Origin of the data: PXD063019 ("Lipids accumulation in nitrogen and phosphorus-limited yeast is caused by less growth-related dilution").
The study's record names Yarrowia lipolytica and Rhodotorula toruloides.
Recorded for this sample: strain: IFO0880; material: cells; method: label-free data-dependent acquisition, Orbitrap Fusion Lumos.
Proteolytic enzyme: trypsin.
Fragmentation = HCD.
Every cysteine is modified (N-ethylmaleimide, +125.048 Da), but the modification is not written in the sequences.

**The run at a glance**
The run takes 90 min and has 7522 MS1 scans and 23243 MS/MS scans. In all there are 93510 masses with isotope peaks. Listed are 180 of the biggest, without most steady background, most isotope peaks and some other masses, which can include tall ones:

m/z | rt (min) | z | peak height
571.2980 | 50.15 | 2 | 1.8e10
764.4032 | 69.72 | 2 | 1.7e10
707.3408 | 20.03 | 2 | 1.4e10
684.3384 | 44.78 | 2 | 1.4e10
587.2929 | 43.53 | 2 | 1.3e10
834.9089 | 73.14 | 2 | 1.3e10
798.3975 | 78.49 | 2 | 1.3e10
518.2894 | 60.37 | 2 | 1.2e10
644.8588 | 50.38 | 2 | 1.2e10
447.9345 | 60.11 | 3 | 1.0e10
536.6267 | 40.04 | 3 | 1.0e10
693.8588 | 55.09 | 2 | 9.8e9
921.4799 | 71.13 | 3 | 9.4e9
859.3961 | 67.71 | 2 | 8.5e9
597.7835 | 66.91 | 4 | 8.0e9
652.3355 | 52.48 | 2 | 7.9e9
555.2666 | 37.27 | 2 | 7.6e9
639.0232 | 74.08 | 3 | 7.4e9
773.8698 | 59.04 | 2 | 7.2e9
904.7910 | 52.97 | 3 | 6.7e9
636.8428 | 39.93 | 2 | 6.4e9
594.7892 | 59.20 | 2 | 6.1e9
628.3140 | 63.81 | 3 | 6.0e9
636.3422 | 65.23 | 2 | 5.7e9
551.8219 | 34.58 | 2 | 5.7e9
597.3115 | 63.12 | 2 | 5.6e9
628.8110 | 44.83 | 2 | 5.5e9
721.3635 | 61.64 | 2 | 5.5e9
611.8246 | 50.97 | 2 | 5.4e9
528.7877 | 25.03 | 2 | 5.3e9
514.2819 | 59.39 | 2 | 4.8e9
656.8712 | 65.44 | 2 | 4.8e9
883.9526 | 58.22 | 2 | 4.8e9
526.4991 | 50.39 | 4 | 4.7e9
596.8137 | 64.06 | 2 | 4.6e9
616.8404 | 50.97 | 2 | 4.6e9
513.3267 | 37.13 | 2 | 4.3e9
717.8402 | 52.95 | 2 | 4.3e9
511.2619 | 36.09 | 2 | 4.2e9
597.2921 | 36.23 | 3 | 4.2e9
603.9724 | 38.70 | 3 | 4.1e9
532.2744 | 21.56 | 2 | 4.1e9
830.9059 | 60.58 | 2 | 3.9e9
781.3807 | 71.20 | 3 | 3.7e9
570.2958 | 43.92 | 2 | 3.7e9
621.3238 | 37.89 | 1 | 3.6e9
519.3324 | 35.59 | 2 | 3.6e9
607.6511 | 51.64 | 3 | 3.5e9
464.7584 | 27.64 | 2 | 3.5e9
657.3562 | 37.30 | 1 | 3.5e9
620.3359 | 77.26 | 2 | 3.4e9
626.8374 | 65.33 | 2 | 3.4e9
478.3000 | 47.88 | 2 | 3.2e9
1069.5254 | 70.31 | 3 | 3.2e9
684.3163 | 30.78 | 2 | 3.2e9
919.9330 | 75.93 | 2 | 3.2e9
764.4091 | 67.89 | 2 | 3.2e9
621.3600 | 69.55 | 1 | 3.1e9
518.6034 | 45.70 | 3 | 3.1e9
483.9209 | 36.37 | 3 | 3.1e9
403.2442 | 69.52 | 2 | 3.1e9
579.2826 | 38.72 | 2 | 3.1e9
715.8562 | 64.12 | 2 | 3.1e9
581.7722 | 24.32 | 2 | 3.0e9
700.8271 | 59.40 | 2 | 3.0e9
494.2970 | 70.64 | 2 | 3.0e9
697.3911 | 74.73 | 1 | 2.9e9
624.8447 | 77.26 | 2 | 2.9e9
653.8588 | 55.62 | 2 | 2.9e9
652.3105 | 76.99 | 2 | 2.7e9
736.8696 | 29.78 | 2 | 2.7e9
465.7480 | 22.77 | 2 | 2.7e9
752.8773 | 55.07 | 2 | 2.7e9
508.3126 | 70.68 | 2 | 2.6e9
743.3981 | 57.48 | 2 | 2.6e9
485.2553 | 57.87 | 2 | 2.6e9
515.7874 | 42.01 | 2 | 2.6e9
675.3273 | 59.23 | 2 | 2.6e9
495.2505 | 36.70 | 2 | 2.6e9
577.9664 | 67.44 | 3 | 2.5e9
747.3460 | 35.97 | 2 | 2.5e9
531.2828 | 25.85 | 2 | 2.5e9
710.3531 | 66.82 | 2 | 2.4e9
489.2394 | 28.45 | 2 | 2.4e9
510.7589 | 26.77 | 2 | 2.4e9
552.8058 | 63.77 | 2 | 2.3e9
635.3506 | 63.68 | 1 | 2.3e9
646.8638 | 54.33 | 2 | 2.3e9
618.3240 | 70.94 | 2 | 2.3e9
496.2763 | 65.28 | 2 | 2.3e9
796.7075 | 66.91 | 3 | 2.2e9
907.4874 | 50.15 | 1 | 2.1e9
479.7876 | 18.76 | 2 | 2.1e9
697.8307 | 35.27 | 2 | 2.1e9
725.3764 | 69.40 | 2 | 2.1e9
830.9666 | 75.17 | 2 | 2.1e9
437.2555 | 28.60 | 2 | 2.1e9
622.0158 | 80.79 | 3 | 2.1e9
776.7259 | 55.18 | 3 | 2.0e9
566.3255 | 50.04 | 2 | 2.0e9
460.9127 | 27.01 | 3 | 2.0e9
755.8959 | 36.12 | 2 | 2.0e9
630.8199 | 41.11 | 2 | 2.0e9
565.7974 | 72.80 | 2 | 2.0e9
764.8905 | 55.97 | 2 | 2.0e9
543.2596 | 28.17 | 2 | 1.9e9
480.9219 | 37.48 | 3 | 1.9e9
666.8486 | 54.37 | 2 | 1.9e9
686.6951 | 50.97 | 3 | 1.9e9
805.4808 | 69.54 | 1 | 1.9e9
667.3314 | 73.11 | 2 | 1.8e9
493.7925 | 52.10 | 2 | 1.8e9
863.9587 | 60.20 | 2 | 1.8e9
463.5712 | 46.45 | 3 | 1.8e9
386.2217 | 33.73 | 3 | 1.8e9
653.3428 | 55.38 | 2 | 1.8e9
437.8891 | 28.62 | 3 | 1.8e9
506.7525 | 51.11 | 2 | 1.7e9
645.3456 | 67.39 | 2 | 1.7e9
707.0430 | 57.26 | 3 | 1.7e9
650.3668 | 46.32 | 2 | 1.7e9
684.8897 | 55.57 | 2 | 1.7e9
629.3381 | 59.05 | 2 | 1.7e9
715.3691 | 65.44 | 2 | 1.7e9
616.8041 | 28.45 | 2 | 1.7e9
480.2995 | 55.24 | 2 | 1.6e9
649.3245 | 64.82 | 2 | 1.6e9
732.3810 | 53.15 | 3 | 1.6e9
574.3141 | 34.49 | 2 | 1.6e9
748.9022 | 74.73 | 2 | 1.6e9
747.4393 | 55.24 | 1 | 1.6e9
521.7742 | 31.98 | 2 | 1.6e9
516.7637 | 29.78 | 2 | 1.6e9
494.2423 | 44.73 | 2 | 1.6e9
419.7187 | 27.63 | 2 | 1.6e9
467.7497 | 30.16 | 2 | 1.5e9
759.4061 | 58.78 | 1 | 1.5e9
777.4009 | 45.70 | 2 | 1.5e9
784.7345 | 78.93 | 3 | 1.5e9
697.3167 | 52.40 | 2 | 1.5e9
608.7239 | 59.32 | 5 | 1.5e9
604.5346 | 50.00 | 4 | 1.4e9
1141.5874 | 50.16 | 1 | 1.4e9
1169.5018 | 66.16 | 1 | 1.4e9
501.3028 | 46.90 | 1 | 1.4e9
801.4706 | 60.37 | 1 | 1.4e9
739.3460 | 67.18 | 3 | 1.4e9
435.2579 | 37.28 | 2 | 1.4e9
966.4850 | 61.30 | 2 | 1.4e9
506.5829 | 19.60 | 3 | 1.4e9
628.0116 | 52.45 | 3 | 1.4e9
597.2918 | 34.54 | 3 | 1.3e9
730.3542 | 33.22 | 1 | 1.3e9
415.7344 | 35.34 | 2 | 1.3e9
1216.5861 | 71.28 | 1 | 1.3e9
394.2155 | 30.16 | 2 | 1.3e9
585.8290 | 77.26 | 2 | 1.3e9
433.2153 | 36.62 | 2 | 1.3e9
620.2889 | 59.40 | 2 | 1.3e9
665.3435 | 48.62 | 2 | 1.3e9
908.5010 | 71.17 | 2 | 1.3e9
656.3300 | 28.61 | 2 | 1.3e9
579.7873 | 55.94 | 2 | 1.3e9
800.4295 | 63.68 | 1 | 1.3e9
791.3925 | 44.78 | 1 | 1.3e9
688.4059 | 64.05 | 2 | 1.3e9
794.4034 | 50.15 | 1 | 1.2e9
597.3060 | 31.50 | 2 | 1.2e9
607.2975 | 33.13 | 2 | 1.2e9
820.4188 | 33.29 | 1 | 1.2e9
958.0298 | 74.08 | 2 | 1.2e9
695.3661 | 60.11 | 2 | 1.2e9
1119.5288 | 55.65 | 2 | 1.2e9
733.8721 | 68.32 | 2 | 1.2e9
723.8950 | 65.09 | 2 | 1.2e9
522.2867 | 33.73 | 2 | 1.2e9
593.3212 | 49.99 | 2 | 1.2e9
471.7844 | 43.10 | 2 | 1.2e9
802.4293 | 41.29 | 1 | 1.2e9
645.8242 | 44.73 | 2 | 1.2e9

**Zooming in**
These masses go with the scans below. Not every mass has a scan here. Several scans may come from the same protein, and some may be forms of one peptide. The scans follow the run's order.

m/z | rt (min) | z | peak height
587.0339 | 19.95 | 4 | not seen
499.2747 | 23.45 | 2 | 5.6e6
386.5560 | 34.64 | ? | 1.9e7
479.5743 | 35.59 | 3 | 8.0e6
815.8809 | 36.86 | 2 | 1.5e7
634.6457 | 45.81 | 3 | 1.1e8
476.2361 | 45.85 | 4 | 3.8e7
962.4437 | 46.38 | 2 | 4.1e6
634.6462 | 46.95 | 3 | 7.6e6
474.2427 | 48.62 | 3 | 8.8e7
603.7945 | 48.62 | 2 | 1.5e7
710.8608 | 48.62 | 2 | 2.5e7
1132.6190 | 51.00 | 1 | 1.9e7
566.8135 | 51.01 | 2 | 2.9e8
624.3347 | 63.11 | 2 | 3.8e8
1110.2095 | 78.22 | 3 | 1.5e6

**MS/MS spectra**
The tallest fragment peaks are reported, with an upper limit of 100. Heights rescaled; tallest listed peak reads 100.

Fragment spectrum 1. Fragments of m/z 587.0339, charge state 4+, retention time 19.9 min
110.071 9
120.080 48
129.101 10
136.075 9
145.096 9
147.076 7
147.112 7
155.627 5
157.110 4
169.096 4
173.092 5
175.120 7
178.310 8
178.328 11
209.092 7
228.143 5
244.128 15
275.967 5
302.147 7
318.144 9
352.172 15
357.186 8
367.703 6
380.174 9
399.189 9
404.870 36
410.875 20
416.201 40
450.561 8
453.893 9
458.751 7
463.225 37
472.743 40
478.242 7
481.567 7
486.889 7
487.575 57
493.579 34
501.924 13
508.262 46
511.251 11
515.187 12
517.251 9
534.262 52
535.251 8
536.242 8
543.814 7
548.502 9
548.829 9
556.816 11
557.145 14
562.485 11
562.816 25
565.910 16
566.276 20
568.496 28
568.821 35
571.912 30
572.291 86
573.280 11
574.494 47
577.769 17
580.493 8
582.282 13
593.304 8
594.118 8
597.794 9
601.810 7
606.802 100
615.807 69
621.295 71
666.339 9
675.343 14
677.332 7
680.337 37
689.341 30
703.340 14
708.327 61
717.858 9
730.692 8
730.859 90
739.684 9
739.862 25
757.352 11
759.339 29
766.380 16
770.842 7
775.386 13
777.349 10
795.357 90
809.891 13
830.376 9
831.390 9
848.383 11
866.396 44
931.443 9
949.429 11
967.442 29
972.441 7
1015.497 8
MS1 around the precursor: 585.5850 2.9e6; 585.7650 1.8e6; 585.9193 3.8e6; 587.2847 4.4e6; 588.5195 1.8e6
Explained peaks:
  175.12 y1
  463.23 y4
  534.26 y5
  621.30 y6
  708.33 y7
  795.36 y8
  866.40 y9
  967.44 y10
  566.28 b6
  703.34 b7
  352.17 b7(2+)
  831.39 b8
  416.20 b8(2+)
  472.74 b9(2+)
  508.26 b10(2+)
  572.29 b11(2+)
  615.81 b12(2+)
  410.88 b12(3+)
  689.34 b13(2+)
  739.86 b14(2+)
  493.58 b14(3+)
  775.39 b15(2+)
  157.11 y1-H2O
  302.15 y6-H2O(2+)
  777.35 y8-H2O
  848.38 y9-H2O
  949.43 y10-H2O
  606.80 b12-H2O(2+)
  680.34 b13-H2O(2+)
  730.86 b14-H2O(2+)
  766.38 b15-H2O(2+)
  809.89 b16-H2O(2+)
  675.34 a7
  582.28 p-H2O(4+)
  145.10 TA-CO internal
  173.09 TA internal
  110.07 immonium H
  120.08 immonium F
Putative IDs:
1) RGTGGHHQLAQSFTASSSANSSR with an M+1 precursor, 99%
From: BY PROTMAP: gi|342321243|gb|EGU13177.1| Septin [Rhodotorula glutinis ATCC 204091] (FGENESH: predicted gene_9.469, A0A0K3CKP7)

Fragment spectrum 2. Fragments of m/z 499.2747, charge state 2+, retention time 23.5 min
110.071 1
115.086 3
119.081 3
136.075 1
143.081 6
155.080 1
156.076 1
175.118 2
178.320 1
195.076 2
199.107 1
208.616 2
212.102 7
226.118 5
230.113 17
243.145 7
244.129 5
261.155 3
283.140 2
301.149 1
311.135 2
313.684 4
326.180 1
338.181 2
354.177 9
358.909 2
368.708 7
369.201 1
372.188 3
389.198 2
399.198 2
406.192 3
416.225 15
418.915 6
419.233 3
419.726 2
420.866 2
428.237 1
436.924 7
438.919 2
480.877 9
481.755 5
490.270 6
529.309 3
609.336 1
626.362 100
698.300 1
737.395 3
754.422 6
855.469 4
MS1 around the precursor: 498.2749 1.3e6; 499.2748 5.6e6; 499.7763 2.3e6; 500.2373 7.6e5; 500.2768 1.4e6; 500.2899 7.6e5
Explained peaks:
  175.12 y1
  416.23 y4
  529.31 y5
  626.36 y6
  313.68 y6(2+)
  754.42 y7
  855.47 y8
  428.24 y8(2+)
  143.08 b2
  244.13 b3
  372.19 b4
  399.20 y4-NH3
  609.34 y6-NH3
  737.40 y7-NH3
  368.71 y7-H2O(2+)
  369.20 y7-NH3(2+)
  419.23 y8-H2O(2+)
  419.73 y8-NH3(2+)
  226.12 b3-H2O
  354.18 b4-H2O
  115.09 a2
  490.27 p-H2O(2+)
  155.08 PG internal
  212.10 TQ-H2O internal
  230.11 TQ internal
  283.14 ATQ-H2O internal
  301.15 ATQ internal
Putative IDs:
1) AATQPLPGSR, 99%
From: FGENESH: predicted gene_1.549 protein (FGENESH: predicted gene_1.549, A0A0K3C781)

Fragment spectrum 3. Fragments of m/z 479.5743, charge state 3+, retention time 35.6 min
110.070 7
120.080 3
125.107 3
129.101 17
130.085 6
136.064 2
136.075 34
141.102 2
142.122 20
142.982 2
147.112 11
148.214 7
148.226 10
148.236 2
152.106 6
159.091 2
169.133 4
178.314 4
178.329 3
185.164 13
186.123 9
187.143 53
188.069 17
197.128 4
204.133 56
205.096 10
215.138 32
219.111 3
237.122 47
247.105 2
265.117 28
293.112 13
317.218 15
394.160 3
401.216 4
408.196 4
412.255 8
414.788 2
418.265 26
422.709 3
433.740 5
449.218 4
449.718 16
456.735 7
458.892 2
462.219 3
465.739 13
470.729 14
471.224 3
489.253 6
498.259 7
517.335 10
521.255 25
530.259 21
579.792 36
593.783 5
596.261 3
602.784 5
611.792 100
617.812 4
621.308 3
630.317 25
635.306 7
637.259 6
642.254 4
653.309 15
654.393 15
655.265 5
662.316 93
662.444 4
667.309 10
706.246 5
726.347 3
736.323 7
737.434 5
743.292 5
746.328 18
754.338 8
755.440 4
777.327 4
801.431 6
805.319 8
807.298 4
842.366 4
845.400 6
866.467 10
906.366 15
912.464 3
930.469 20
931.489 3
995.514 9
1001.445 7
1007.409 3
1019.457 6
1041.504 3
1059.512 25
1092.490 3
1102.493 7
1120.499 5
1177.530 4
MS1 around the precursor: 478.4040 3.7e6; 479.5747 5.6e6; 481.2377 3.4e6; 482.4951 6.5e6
Explained peaks:
  147.11 y1
  204.13 y2
  317.22 y3
  418.27 y4
  517.34 y5
  654.39 y6
  801.43 y7
  401.22 y7(2+)
  930.47 y8
  465.74 y8(2+)
  1059.51 y9
  530.26 y9(2+)
  611.79 y10(2+)
  408.20 y10(3+)
  662.32 y11(2+)
  215.14 b2
  1019.46 b8
  1120.50 b9
  129.10 y1-H2O
  130.09 y1-NH3
  186.12 y2-H2O
  737.43 y7-CH4SO
  866.47 y8-CH4SO
  912.46 y8-H2O
  433.74 y8-CH4SO(2+)
  456.74 y8-H2O(2+)
  995.51 y9-CH4SO
  1041.50 y9-H2O
  498.26 y9-CH4SO(2+)
  521.26 y9-H2O(2+)
  579.79 y10-CH4SO(2+)
  602.78 y10-H2O(2+)
  630.32 y11-CH4SO(2+)
  653.31 y11-H2O(2+)
  197.13 b2-H2O
  1001.45 b8-H2O
  1102.49 b9-H2O
  187.14 a2
  237.12 TY-CO internal
  247.11 TY-H2O internal
  265.12 TY internal
  293.11 YE internal
  394.16 TYE internal
  110.07 immonium H
  136.08 immonium Y
Putative IDs:
1) ITYEEM(+15.99)HVTIGK, 99%
From: Xanthine phosphoribosyltransferase 1 (AAT19DRAFT_12445, A0A2T0AG99)

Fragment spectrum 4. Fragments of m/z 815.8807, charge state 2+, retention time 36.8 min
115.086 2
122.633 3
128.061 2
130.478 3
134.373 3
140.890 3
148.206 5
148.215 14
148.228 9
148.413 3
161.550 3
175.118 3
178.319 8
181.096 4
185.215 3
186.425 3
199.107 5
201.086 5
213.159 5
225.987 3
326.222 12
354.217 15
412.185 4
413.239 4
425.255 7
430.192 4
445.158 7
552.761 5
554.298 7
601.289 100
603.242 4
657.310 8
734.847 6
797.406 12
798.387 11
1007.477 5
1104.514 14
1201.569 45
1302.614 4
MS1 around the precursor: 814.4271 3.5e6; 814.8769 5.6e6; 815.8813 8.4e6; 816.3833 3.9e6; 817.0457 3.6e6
Explained peaks:
  175.12 y1
  1104.51 y10
  552.76 y10(2+)
  1201.57 y11
  601.29 y11(2+)
  1302.61 y12
  430.19 b5
  734.85 y14-H2O(2+)
  412.19 b5-H2O
  181.10 PT-H2O internal
  199.11 PT internal
  201.09 AE internal
  445.16 AEDE internal
Putative IDs:
1) SGSPTPPSTAEDELSR, 90%
From: CCR4-NOT transcription complex subunit 4 (AAT19DRAFT_13089, A0A2T0ADJ2)

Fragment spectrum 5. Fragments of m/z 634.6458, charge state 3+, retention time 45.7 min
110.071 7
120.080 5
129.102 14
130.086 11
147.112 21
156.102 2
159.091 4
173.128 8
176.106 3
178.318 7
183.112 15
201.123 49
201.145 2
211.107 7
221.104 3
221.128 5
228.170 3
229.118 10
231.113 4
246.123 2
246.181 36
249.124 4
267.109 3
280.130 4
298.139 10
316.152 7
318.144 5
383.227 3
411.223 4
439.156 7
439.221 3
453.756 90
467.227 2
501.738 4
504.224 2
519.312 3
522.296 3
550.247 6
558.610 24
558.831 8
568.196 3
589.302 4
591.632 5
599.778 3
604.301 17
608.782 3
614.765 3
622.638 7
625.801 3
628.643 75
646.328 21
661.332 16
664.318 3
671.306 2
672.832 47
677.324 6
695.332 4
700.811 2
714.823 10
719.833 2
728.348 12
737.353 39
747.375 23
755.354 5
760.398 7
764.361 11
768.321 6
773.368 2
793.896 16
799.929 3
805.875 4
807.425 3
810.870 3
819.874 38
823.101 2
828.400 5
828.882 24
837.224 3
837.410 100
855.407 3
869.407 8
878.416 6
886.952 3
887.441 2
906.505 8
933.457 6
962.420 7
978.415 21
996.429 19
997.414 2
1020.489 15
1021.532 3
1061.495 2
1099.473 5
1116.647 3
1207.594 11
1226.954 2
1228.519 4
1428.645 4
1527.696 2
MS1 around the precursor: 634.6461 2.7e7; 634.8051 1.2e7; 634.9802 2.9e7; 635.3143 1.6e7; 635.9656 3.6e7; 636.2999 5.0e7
Explained peaks:
  147.11 y1
  246.18 y2
  522.30 y4
  906.51 y7
  453.76 y7(2+)
  1021.53 y8
  1207.59 y10
  604.30 y10(2+)
  672.83 y11(2+)
  737.35 y12(2+)
  793.90 y13(2+)
  837.41 y14(2+)
  558.61 y14(3+)
  886.95 y15(2+)
  591.63 y15(3+)
  229.12 b2
  316.15 b3
  695.33 b6
  996.43 b9
  1527.70 b13
  764.36 b13(2+)
  828.88 b14(2+)
  878.42 b15(2+)
  129.10 y1-H2O
  130.09 y1-NH3
  228.17 y2-H2O
  664.32 y11-NH3(2+)
  728.35 y12-H2O(2+)
  828.40 y14-H2O(2+)
  211.11 b2-H2O
  298.14 b3-H2O
  411.22 b4-H2O
  677.32 b6-H2O
  978.42 b9-H2O
  755.35 b13-H2O(2+)
  819.87 b14-H2O(2+)
  869.41 b15-H2O(2+)
  201.12 a2
  628.64 p-H2O(3+)
  267.11 EH internal
  439.16 HGED internal
  467.23 SIEH internal
  110.07 immonium H
  120.08 immonium F
Putative IDs:
1) EVSIEHGEDVREFEVK, 99%
From: RHTO0S11e06964g1_1 (RHTO0S_11e06964g, A0A061BG76)

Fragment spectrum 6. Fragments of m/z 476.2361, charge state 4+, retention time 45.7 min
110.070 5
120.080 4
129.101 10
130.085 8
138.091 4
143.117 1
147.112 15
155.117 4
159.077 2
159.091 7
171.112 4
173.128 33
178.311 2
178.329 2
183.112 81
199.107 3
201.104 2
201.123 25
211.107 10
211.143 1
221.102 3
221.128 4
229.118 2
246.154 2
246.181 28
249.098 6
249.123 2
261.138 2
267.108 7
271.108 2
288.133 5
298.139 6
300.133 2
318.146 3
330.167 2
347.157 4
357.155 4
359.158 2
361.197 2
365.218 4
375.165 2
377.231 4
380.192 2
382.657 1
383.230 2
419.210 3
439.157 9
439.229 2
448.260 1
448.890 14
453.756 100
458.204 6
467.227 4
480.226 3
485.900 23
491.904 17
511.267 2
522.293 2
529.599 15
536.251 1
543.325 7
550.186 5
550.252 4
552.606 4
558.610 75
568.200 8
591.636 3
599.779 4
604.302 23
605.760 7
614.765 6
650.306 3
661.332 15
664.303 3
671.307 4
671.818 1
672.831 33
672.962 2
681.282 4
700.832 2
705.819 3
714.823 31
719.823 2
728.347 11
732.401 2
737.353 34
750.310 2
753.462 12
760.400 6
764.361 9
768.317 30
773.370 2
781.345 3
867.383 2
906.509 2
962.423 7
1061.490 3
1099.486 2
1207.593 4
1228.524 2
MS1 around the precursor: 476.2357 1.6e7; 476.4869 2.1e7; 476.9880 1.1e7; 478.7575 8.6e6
Same neutral mass as scan 5, at another charge and at about the same time. Recurring here: scan 5's y7, y7(2+), y10, y10(2+), y11(2+), y12(2+), y14(3+) and y15(3+).
Explained peaks:
  147.11 y1
  246.18 y2
  522.29 y4
  906.51 y7
  453.76 y7(2+)
  511.27 y8(2+)
  1207.59 y10
  604.30 y10(2+)
  672.83 y11(2+)
  448.89 y11(3+)
  737.35 y12(2+)
  491.90 y12(3+)
  529.60 y13(3+)
  558.61 y14(3+)
  419.21 y14(4+)
  591.64 y15(3+)
  229.12 b2
  764.36 b13(2+)
  129.10 y1-H2O
  130.09 y1-NH3
  728.35 y12-H2O(2+)
  211.11 b2-H2O
  298.14 b3-H2O
  201.12 a2
  249.10 EH-H2O internal
  267.11 EH internal
  330.17 SIE internal
  380.19 IEH internal
  439.16 HGED internal
  467.23 SIEH internal
  110.07 immonium H
  120.08 immonium F
Putative IDs:
1) EVSIEHGEDVREFEVK, 99%
From: RHTO0S11e06964g1_1 (RHTO0S_11e06964g, A0A061BG76)

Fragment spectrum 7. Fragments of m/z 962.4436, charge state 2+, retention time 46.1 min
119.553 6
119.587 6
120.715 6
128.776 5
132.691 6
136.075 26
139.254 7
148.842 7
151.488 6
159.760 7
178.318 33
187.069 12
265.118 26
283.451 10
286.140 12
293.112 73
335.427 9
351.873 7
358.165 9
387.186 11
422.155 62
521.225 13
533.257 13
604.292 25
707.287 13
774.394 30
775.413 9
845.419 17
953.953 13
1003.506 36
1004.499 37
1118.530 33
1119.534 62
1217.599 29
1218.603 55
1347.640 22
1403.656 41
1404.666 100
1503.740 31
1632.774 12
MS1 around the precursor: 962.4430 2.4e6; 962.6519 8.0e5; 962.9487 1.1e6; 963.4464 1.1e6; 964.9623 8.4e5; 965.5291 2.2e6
Explained peaks:
  533.26 y4
  604.29 y5
  774.39 y7
  1003.51 y10
  1118.53 y11
  1217.60 y12
  1403.66 y14
  293.11 b2
  422.16 b3
  521.23 b4
  707.29 b6
  387.19 y3-H2O
  265.12 a2
  187.07 GE internal
  286.14 EVG internal
  136.08 immonium Y
Putative IDs:
1) YEEVGEVDGTAGLAQEEK, 99%
From: Xanthine phosphoribosyltransferase 1 (AAT19DRAFT_12445, A0A2T0AG99)

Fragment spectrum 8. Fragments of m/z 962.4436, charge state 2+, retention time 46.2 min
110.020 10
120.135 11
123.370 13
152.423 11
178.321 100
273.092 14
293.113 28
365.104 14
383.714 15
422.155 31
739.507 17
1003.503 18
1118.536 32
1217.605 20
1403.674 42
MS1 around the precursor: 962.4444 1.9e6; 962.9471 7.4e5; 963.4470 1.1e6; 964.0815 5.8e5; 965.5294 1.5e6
The same precursor as scan 7 and at about the same time. The peaks in common include that scan's b2, b3, y10, y11, y12 and y14.
Explained peaks:
  1003.50 y10
  1118.54 y11
  1217.61 y12
  1403.67 y14
  293.11 b2
  422.16 b3
Putative IDs:
1) YEEVGEVDGTAGLAQEEK, 90%
From: Xanthine phosphoribosyltransferase 1 (AAT19DRAFT_12445, A0A2T0AG99)

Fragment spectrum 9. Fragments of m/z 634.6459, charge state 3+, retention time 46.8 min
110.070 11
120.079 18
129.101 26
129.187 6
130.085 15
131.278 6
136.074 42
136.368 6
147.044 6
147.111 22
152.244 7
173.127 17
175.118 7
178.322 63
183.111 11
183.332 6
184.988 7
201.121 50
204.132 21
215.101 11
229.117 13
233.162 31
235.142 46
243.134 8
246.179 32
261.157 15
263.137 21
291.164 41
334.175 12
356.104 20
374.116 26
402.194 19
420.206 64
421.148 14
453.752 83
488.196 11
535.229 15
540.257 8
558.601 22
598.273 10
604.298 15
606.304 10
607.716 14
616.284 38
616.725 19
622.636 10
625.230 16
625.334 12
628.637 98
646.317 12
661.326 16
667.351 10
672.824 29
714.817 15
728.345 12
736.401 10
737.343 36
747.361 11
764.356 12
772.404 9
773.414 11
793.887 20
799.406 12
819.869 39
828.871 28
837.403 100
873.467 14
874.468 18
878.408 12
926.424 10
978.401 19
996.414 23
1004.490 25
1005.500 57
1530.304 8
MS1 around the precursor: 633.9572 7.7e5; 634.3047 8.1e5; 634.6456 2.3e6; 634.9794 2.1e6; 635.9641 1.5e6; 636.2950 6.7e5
The same precursor as scan 5. The peaks in common include scan 5's y2, y7(2+), y10(2+), y11(2+), y12(2+), y13(2+), y14(2+) and y14(3+).
Explained peaks:
  147.11 y1
  246.18 y2
  453.75 y7(2+)
  604.30 y10(2+)
  672.82 y11(2+)
  737.34 y12(2+)
  793.89 y13(2+)
  837.40 y14(2+)
  558.60 y14(3+)
  229.12 b2
  996.41 b9
  764.36 b13(2+)
  828.87 b14(2+)
  878.41 b15(2+)
  129.10 y1-H2O
  130.09 y1-NH3
  1004.49 y8-NH3
  728.35 y12-H2O(2+)
  540.26 b5-H2O
  978.40 b9-H2O
  819.87 b14-H2O(2+)
  201.12 a2
  628.64 p-H2O(3+)
  215.10 DV internal
  243.13 IE internal
  110.07 immonium H
  120.08 immonium F
Putative IDs:
1) EVSIEHGEDVREFEVK, 99%
From: RHTO0S11e06964g1_1 (RHTO0S_11e06964g, A0A061BG76)

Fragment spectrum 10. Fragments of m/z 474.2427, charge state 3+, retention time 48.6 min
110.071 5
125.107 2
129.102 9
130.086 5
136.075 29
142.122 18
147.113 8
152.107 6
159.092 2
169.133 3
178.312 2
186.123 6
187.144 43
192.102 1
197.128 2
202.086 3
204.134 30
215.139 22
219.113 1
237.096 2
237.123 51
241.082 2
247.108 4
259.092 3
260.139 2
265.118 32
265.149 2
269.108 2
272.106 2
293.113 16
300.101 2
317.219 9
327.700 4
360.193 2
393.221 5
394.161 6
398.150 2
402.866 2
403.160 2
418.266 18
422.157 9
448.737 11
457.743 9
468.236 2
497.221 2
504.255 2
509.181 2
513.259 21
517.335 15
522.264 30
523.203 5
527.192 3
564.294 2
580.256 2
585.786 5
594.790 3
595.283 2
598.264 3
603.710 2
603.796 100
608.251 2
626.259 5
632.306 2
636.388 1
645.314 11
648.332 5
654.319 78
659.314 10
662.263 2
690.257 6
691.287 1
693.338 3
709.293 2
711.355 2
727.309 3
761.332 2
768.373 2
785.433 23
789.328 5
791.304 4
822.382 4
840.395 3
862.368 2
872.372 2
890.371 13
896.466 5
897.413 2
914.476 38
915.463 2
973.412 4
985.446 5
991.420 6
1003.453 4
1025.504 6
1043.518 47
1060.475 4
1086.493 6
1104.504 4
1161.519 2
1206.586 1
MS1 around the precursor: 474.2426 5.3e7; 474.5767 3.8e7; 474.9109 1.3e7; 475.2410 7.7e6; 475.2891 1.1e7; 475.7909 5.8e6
Against scan 3, the neutral mass is about 15.99 Da lighter. Recurring here: scan 3's b2, y1, y2, y3, y4 and y5. Moved by the same mass, divided by the ion's charge: scan 3's b8 to 1003.45, b9 to 1104.50, y7 to 785.43, y7(2+) to 393.22, y8 to 914.48.
Explained peaks:
  147.11 y1
  204.13 y2
  317.22 y3
  418.27 y4
  517.34 y5
  327.70 y6(2+)
  785.43 y7
  393.22 y7(2+)
  914.48 y8
  457.74 y8(2+)
  1043.52 y9
  522.26 y9(2+)
  1206.59 y10
  603.80 y10(2+)
  402.87 y10(3+)
  654.32 y11(2+)
  215.14 b2
  1003.45 b8
  1104.50 b9
  129.10 y1-H2O
  130.09 y1-NH3
  186.12 y2-H2O
  636.39 y6-H2O
  896.47 y8-H2O
  448.74 y8-H2O(2+)
  1025.50 y9-H2O
  513.26 y9-H2O(2+)
  594.79 y10-H2O(2+)
  595.28 y10-NH3(2+)
  645.31 y11-H2O(2+)
  197.13 b2-H2O
  360.19 b3-H2O
  985.45 b8-H2O
  1086.49 b9-H2O
  187.14 a2
  468.24 p-H2O(3+)
  237.12 TY-CO internal
  241.08 EE-H2O internal
  247.11 TY-H2O internal
  259.09 EE internal
  265.12 TY internal
  269.11 MH internal
  293.11 YE internal
  394.16 TYE internal
  398.15 EMH internal
  422.16 YEE internal
  497.22 EMHV internal
  523.20 TYEE internal
  527.19 EEMH internal
  110.07 immonium H
  136.08 immonium Y
Putative IDs:
1) ITYEEMHVTIGK, 99%
From: Xanthine phosphoribosyltransferase 1 (AAT19DRAFT_12445, A0A2T0AG99)

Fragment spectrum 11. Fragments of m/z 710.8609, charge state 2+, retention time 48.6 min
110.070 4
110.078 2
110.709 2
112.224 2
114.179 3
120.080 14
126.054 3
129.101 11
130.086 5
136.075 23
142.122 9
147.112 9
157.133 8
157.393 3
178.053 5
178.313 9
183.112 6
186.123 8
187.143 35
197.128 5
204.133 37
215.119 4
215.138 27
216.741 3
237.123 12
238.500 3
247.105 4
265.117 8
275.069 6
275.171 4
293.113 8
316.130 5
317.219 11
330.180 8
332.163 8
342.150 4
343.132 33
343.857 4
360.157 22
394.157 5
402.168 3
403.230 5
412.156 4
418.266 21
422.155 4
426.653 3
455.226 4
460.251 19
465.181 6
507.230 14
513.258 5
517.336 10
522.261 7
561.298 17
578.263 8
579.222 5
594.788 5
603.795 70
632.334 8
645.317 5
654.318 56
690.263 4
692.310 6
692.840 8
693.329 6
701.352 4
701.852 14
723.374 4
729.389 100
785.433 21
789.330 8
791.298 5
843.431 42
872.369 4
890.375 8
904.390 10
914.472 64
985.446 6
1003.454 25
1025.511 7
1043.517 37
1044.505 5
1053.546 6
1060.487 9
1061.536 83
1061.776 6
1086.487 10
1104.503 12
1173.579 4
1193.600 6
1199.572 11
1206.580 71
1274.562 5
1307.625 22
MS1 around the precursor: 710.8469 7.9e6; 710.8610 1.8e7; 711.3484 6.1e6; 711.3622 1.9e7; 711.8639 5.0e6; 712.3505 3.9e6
Same neutral mass as scan 10, in a different charge state and at about the same time. The peaks in common include scan 10's y5, y7, y8, y9, y9(2+), y10, y10(2+) and y11(2+).
Explained peaks:
  147.11 y1
  204.13 y2
  317.22 y3
  418.27 y4
  517.34 y5
  785.43 y7
  914.47 y8
  1043.52 y9
  522.26 y9(2+)
  1206.58 y10
  603.80 y10(2+)
  1307.63 y11
  654.32 y11(2+)
  215.14 b2
  904.39 b7
  1003.45 b8
  1104.50 b9
  129.10 y1-H2O
  130.09 y1-NH3
  186.12 y2-H2O
  1025.51 y9-H2O
  513.26 y9-H2O(2+)
  594.79 y10-H2O(2+)
  645.32 y11-H2O(2+)
  197.13 b2-H2O
  985.45 b8-H2O
  1086.49 b9-H2O
  1199.57 b10-H2O
  187.14 a2
  701.85 p-H2O(2+)
  237.12 TY-CO internal
  265.12 TY internal
  293.11 YE internal
  422.16 YEE internal
  110.07 immonium H
  136.08 immonium Y
Putative IDs:
1) ITYEEMHVTIGK, 99%
From: Xanthine phosphoribosyltransferase 1 (AAT19DRAFT_12445, A0A2T0AG99)

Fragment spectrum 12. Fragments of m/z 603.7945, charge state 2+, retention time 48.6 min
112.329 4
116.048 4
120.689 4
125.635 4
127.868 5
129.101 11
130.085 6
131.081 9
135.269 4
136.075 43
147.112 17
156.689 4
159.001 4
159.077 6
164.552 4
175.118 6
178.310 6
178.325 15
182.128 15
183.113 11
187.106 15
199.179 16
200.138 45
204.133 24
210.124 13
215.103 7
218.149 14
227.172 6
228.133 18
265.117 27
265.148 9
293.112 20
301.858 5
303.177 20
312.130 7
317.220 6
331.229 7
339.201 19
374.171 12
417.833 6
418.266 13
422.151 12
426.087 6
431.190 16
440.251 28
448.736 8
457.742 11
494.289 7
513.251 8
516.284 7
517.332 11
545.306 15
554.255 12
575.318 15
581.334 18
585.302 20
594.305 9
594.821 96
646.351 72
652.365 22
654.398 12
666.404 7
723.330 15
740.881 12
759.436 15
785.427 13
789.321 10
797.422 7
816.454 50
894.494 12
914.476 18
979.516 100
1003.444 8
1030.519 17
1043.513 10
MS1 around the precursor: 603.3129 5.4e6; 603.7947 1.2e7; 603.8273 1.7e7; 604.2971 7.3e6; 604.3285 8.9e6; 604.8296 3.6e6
Compared with scan 10, the neutral mass is about 214.13 Da lighter. The two peak together, so the shorter may have broken off the longer in the ion source. Recurring here: scan 10's y2, y3, y4, y5, y7, y8, y8(2+) and y9. Shifted by that mass: that scan's b8 to 789.32 (b6 here).
Explained peaks:
  147.11 y1
  204.13 y2
  317.22 y3
  418.27 y4
  517.33 y5
  654.40 y6
  785.43 y7
  914.48 y8
  457.74 y8(2+)
  1043.51 y9
  293.11 b2
  422.15 b3
  789.32 b6
  1003.44 b8
  129.10 y1-H2O
  130.09 y1-NH3
  187.11 y2-NH3
  448.74 y8-H2O(2+)
  513.25 y9-H2O(2+)
  265.12 a2
  136.08 immonium Y
Putative IDs:
1) YEEMHVTIGK, 99%
From: Xanthine phosphoribosyltransferase 1 (AAT19DRAFT_12445, A0A2T0AG99)

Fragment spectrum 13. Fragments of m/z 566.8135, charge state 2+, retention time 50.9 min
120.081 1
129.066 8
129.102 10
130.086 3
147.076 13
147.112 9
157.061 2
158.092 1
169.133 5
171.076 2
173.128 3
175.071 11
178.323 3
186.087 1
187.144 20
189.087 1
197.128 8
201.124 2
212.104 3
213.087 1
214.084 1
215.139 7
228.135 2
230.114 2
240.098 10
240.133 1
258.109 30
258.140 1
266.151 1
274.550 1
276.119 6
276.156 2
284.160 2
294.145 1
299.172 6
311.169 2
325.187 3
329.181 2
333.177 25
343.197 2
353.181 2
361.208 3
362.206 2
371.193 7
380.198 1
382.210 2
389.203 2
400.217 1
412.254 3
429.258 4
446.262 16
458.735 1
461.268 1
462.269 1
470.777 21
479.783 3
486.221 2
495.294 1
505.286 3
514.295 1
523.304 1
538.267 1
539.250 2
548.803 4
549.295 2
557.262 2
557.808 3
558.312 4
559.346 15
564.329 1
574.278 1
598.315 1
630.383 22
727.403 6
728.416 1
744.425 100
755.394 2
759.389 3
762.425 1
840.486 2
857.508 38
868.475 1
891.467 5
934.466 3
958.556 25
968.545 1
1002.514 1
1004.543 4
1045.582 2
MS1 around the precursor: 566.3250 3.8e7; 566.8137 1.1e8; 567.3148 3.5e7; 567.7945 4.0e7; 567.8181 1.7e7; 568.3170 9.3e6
Explained peaks:
  147.11 y1
  276.16 y2
  333.18 y3
  446.26 y4
  559.35 y5
  630.38 y6
  744.43 y7
  857.51 y8
  429.26 y8(2+)
  958.56 y9
  479.78 y9(2+)
  1045.58 y10
  175.07 b2
  276.12 b3
  389.20 b4
  574.28 b6
  129.10 y1-H2O
  130.09 y1-NH3
  727.40 y7-NH3
  840.49 y8-NH3
  470.78 y9-H2O(2+)
  514.30 y10-H2O(2+)
  157.06 b2-H2O
  258.11 b3-H2O
  371.19 b4-H2O
  486.22 b5-NH3
  557.26 b6-NH3
  147.08 a2
  361.21 a4
  557.81 p-H2O(2+)
  158.09 NA-CO internal
  171.08 ST-H2O internal
  186.09 NA internal
  187.14 TI-CO internal
  189.09 ST internal
  197.13 TI-H2O internal
  215.14 TI internal
  228.14 IN internal
  299.17 INA internal
  311.17 TIN-H2O internal
  329.18 TIN internal
  400.22 TINA internal
  412.25 INAL internal
  558.31 p-H2O(2+) isotope
Putative IDs:
1) SSTINALIGEK, 99%
From: CP-type G domain-containing protein (AAT19DRAFT_14363, A0A2T0ABG4)

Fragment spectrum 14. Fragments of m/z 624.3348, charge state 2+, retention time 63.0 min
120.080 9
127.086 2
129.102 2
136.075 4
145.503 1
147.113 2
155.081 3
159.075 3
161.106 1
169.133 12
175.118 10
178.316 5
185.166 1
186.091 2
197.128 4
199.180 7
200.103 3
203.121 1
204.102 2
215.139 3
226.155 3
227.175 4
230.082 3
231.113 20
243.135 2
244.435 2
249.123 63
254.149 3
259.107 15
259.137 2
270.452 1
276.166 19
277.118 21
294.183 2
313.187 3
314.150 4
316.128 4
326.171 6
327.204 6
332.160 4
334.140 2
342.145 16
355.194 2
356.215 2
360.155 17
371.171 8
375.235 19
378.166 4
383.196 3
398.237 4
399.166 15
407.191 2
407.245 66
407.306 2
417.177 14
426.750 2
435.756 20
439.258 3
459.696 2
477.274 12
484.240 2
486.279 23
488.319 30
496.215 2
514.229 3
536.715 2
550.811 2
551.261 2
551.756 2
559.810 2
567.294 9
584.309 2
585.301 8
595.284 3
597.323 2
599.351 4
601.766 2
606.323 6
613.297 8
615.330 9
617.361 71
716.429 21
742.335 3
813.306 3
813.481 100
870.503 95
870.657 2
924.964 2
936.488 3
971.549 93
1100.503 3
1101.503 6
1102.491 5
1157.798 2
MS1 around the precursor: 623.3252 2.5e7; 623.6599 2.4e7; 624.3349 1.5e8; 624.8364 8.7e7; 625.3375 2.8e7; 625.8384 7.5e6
Explained peaks:
  175.12 y1
  276.17 y2
  375.24 y3
  488.32 y4
  617.36 y5
  716.43 y6
  813.48 y7
  407.25 y7(2+)
  870.50 y8
  435.76 y8(2+)
  971.55 y9
  486.28 y9(2+)
  559.81 y10(2+)
  277.12 b2
  378.17 b3
  259.14 y2-NH3
  599.35 y5-H2O
  398.24 y7-H2O(2+)
  426.75 y8-H2O(2+)
  477.27 y9-H2O(2+)
  550.81 y10-H2O(2+)
  259.11 b2-H2O
  360.16 b3-H2O
  417.18 b4-H2O
  514.23 b5-H2O
  613.30 b6-H2O
  742.34 b7-H2O
  249.12 a2
  615.33 p-H2O(2+)
  127.09 GP-CO internal
  155.08 GP internal
  159.08 TG internal
  169.13 PV-CO internal
  197.13 PV internal
  215.14 EL-CO internal
  243.14 EL internal
  254.15 GPV internal
  326.17 PVE internal
  355.19 TGPV internal
  439.26 PVEL internal
  120.08 immonium F
Putative IDs:
1) EFTGPVELVTR, 99%
From: CP-type G domain-containing protein (AAT19DRAFT_14363, A0A2T0ABG4)

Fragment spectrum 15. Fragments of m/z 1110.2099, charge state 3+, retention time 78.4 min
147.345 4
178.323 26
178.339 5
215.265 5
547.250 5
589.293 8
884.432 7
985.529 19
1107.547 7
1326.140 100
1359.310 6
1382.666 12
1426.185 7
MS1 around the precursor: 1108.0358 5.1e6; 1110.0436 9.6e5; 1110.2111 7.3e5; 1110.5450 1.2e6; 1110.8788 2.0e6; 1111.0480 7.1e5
Explained peaks:
  985.53 y9
  1107.55 y21(2+)
  1326.14 y26(2+)
  1382.67 y27(2+)
  1426.19 y28(2+)
  547.25 b6-H2O
Putative IDs:
1) STAFASLPPAGDNRDWQTGTGAAAPAFPPGMLR, 60%
2) another sequence or form, 40%
From: CCR4-NOT transcription complex subunit 4 (AAT19DRAFT_13089, A0A2T0ADJ2), if the peptide is right

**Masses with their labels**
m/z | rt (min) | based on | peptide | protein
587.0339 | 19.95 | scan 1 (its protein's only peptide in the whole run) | RGTGGHHQLAQSFTASSSANSSR with an M+1 precursor | BY PROTMAP: gi|342321243|gb|EGU13177.1| Septin [Rhodotorula glutinis ATCC 204091] (A0A0K3CKP7) (rests on one peptide)
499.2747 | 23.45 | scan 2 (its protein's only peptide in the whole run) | AATQPLPGSR | FGENESH: predicted gene_1.549 protein (A0A0K3C781) (rests on one peptide)
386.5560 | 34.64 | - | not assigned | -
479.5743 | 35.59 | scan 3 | ITYEEM(+15.99)HVTIGK | Xanthine phosphoribosyltransferase 1 (A0A2T0AG99)
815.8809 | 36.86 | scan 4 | SGSPTPPSTAEDELSR | CCR4-NOT transcription complex subunit 4 (A0A2T0ADJ2)
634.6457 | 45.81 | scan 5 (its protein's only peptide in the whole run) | EVSIEHGEDVREFEVK | RHTO0S11e06964g1_1 (A0A061BG76) (rests on one peptide)
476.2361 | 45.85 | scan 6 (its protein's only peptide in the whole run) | EVSIEHGEDVREFEVK | RHTO0S11e06964g1_1 (A0A061BG76) (rests on one peptide)
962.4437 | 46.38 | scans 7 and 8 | YEEVGEVDGTAGLAQEEK | Xanthine phosphoribosyltransferase 1 (A0A2T0AG99)
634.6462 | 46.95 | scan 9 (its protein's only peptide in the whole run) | EVSIEHGEDVREFEVK | RHTO0S11e06964g1_1 (A0A061BG76) (rests on one peptide)
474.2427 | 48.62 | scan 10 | ITYEEMHVTIGK | Xanthine phosphoribosyltransferase 1 (A0A2T0AG99)
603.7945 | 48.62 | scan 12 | YEEMHVTIGK | Xanthine phosphoribosyltransferase 1 (A0A2T0AG99)
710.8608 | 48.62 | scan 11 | ITYEEMHVTIGK | Xanthine phosphoribosyltransferase 1 (A0A2T0AG99)
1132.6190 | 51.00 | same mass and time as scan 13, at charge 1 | SSTINALIGEK | CP-type G domain-containing protein (A0A2T0ABG4)
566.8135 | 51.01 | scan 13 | SSTINALIGEK | CP-type G domain-containing protein (A0A2T0ABG4)
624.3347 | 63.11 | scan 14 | EFTGPVELVTR | CP-type G domain-containing protein (A0A2T0ABG4)
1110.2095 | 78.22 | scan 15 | STAFASLPPAGDNRDWQTGTGAAAPAFPPGMLR (uncertain) | CCR4-NOT transcription complex subunit 4 (A0A2T0ADJ2), if the peptide is right

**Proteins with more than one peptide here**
- Scans 3, 7, 8, 10, 11 and 12: 3 peptides of Xanthine phosphoribosyltransferase 1 (AAT19DRAFT_12445, A0A2T0AG99). These scans cover residues 17-28 and 83-100 of its 227 residues.
- Scans 13 and 14: 2 peptides of CP-type G domain-containing protein (AAT19DRAFT_14363, A0A2T0ABG4). These scans cover residues 416-426 and 482-492 of its 689 residues.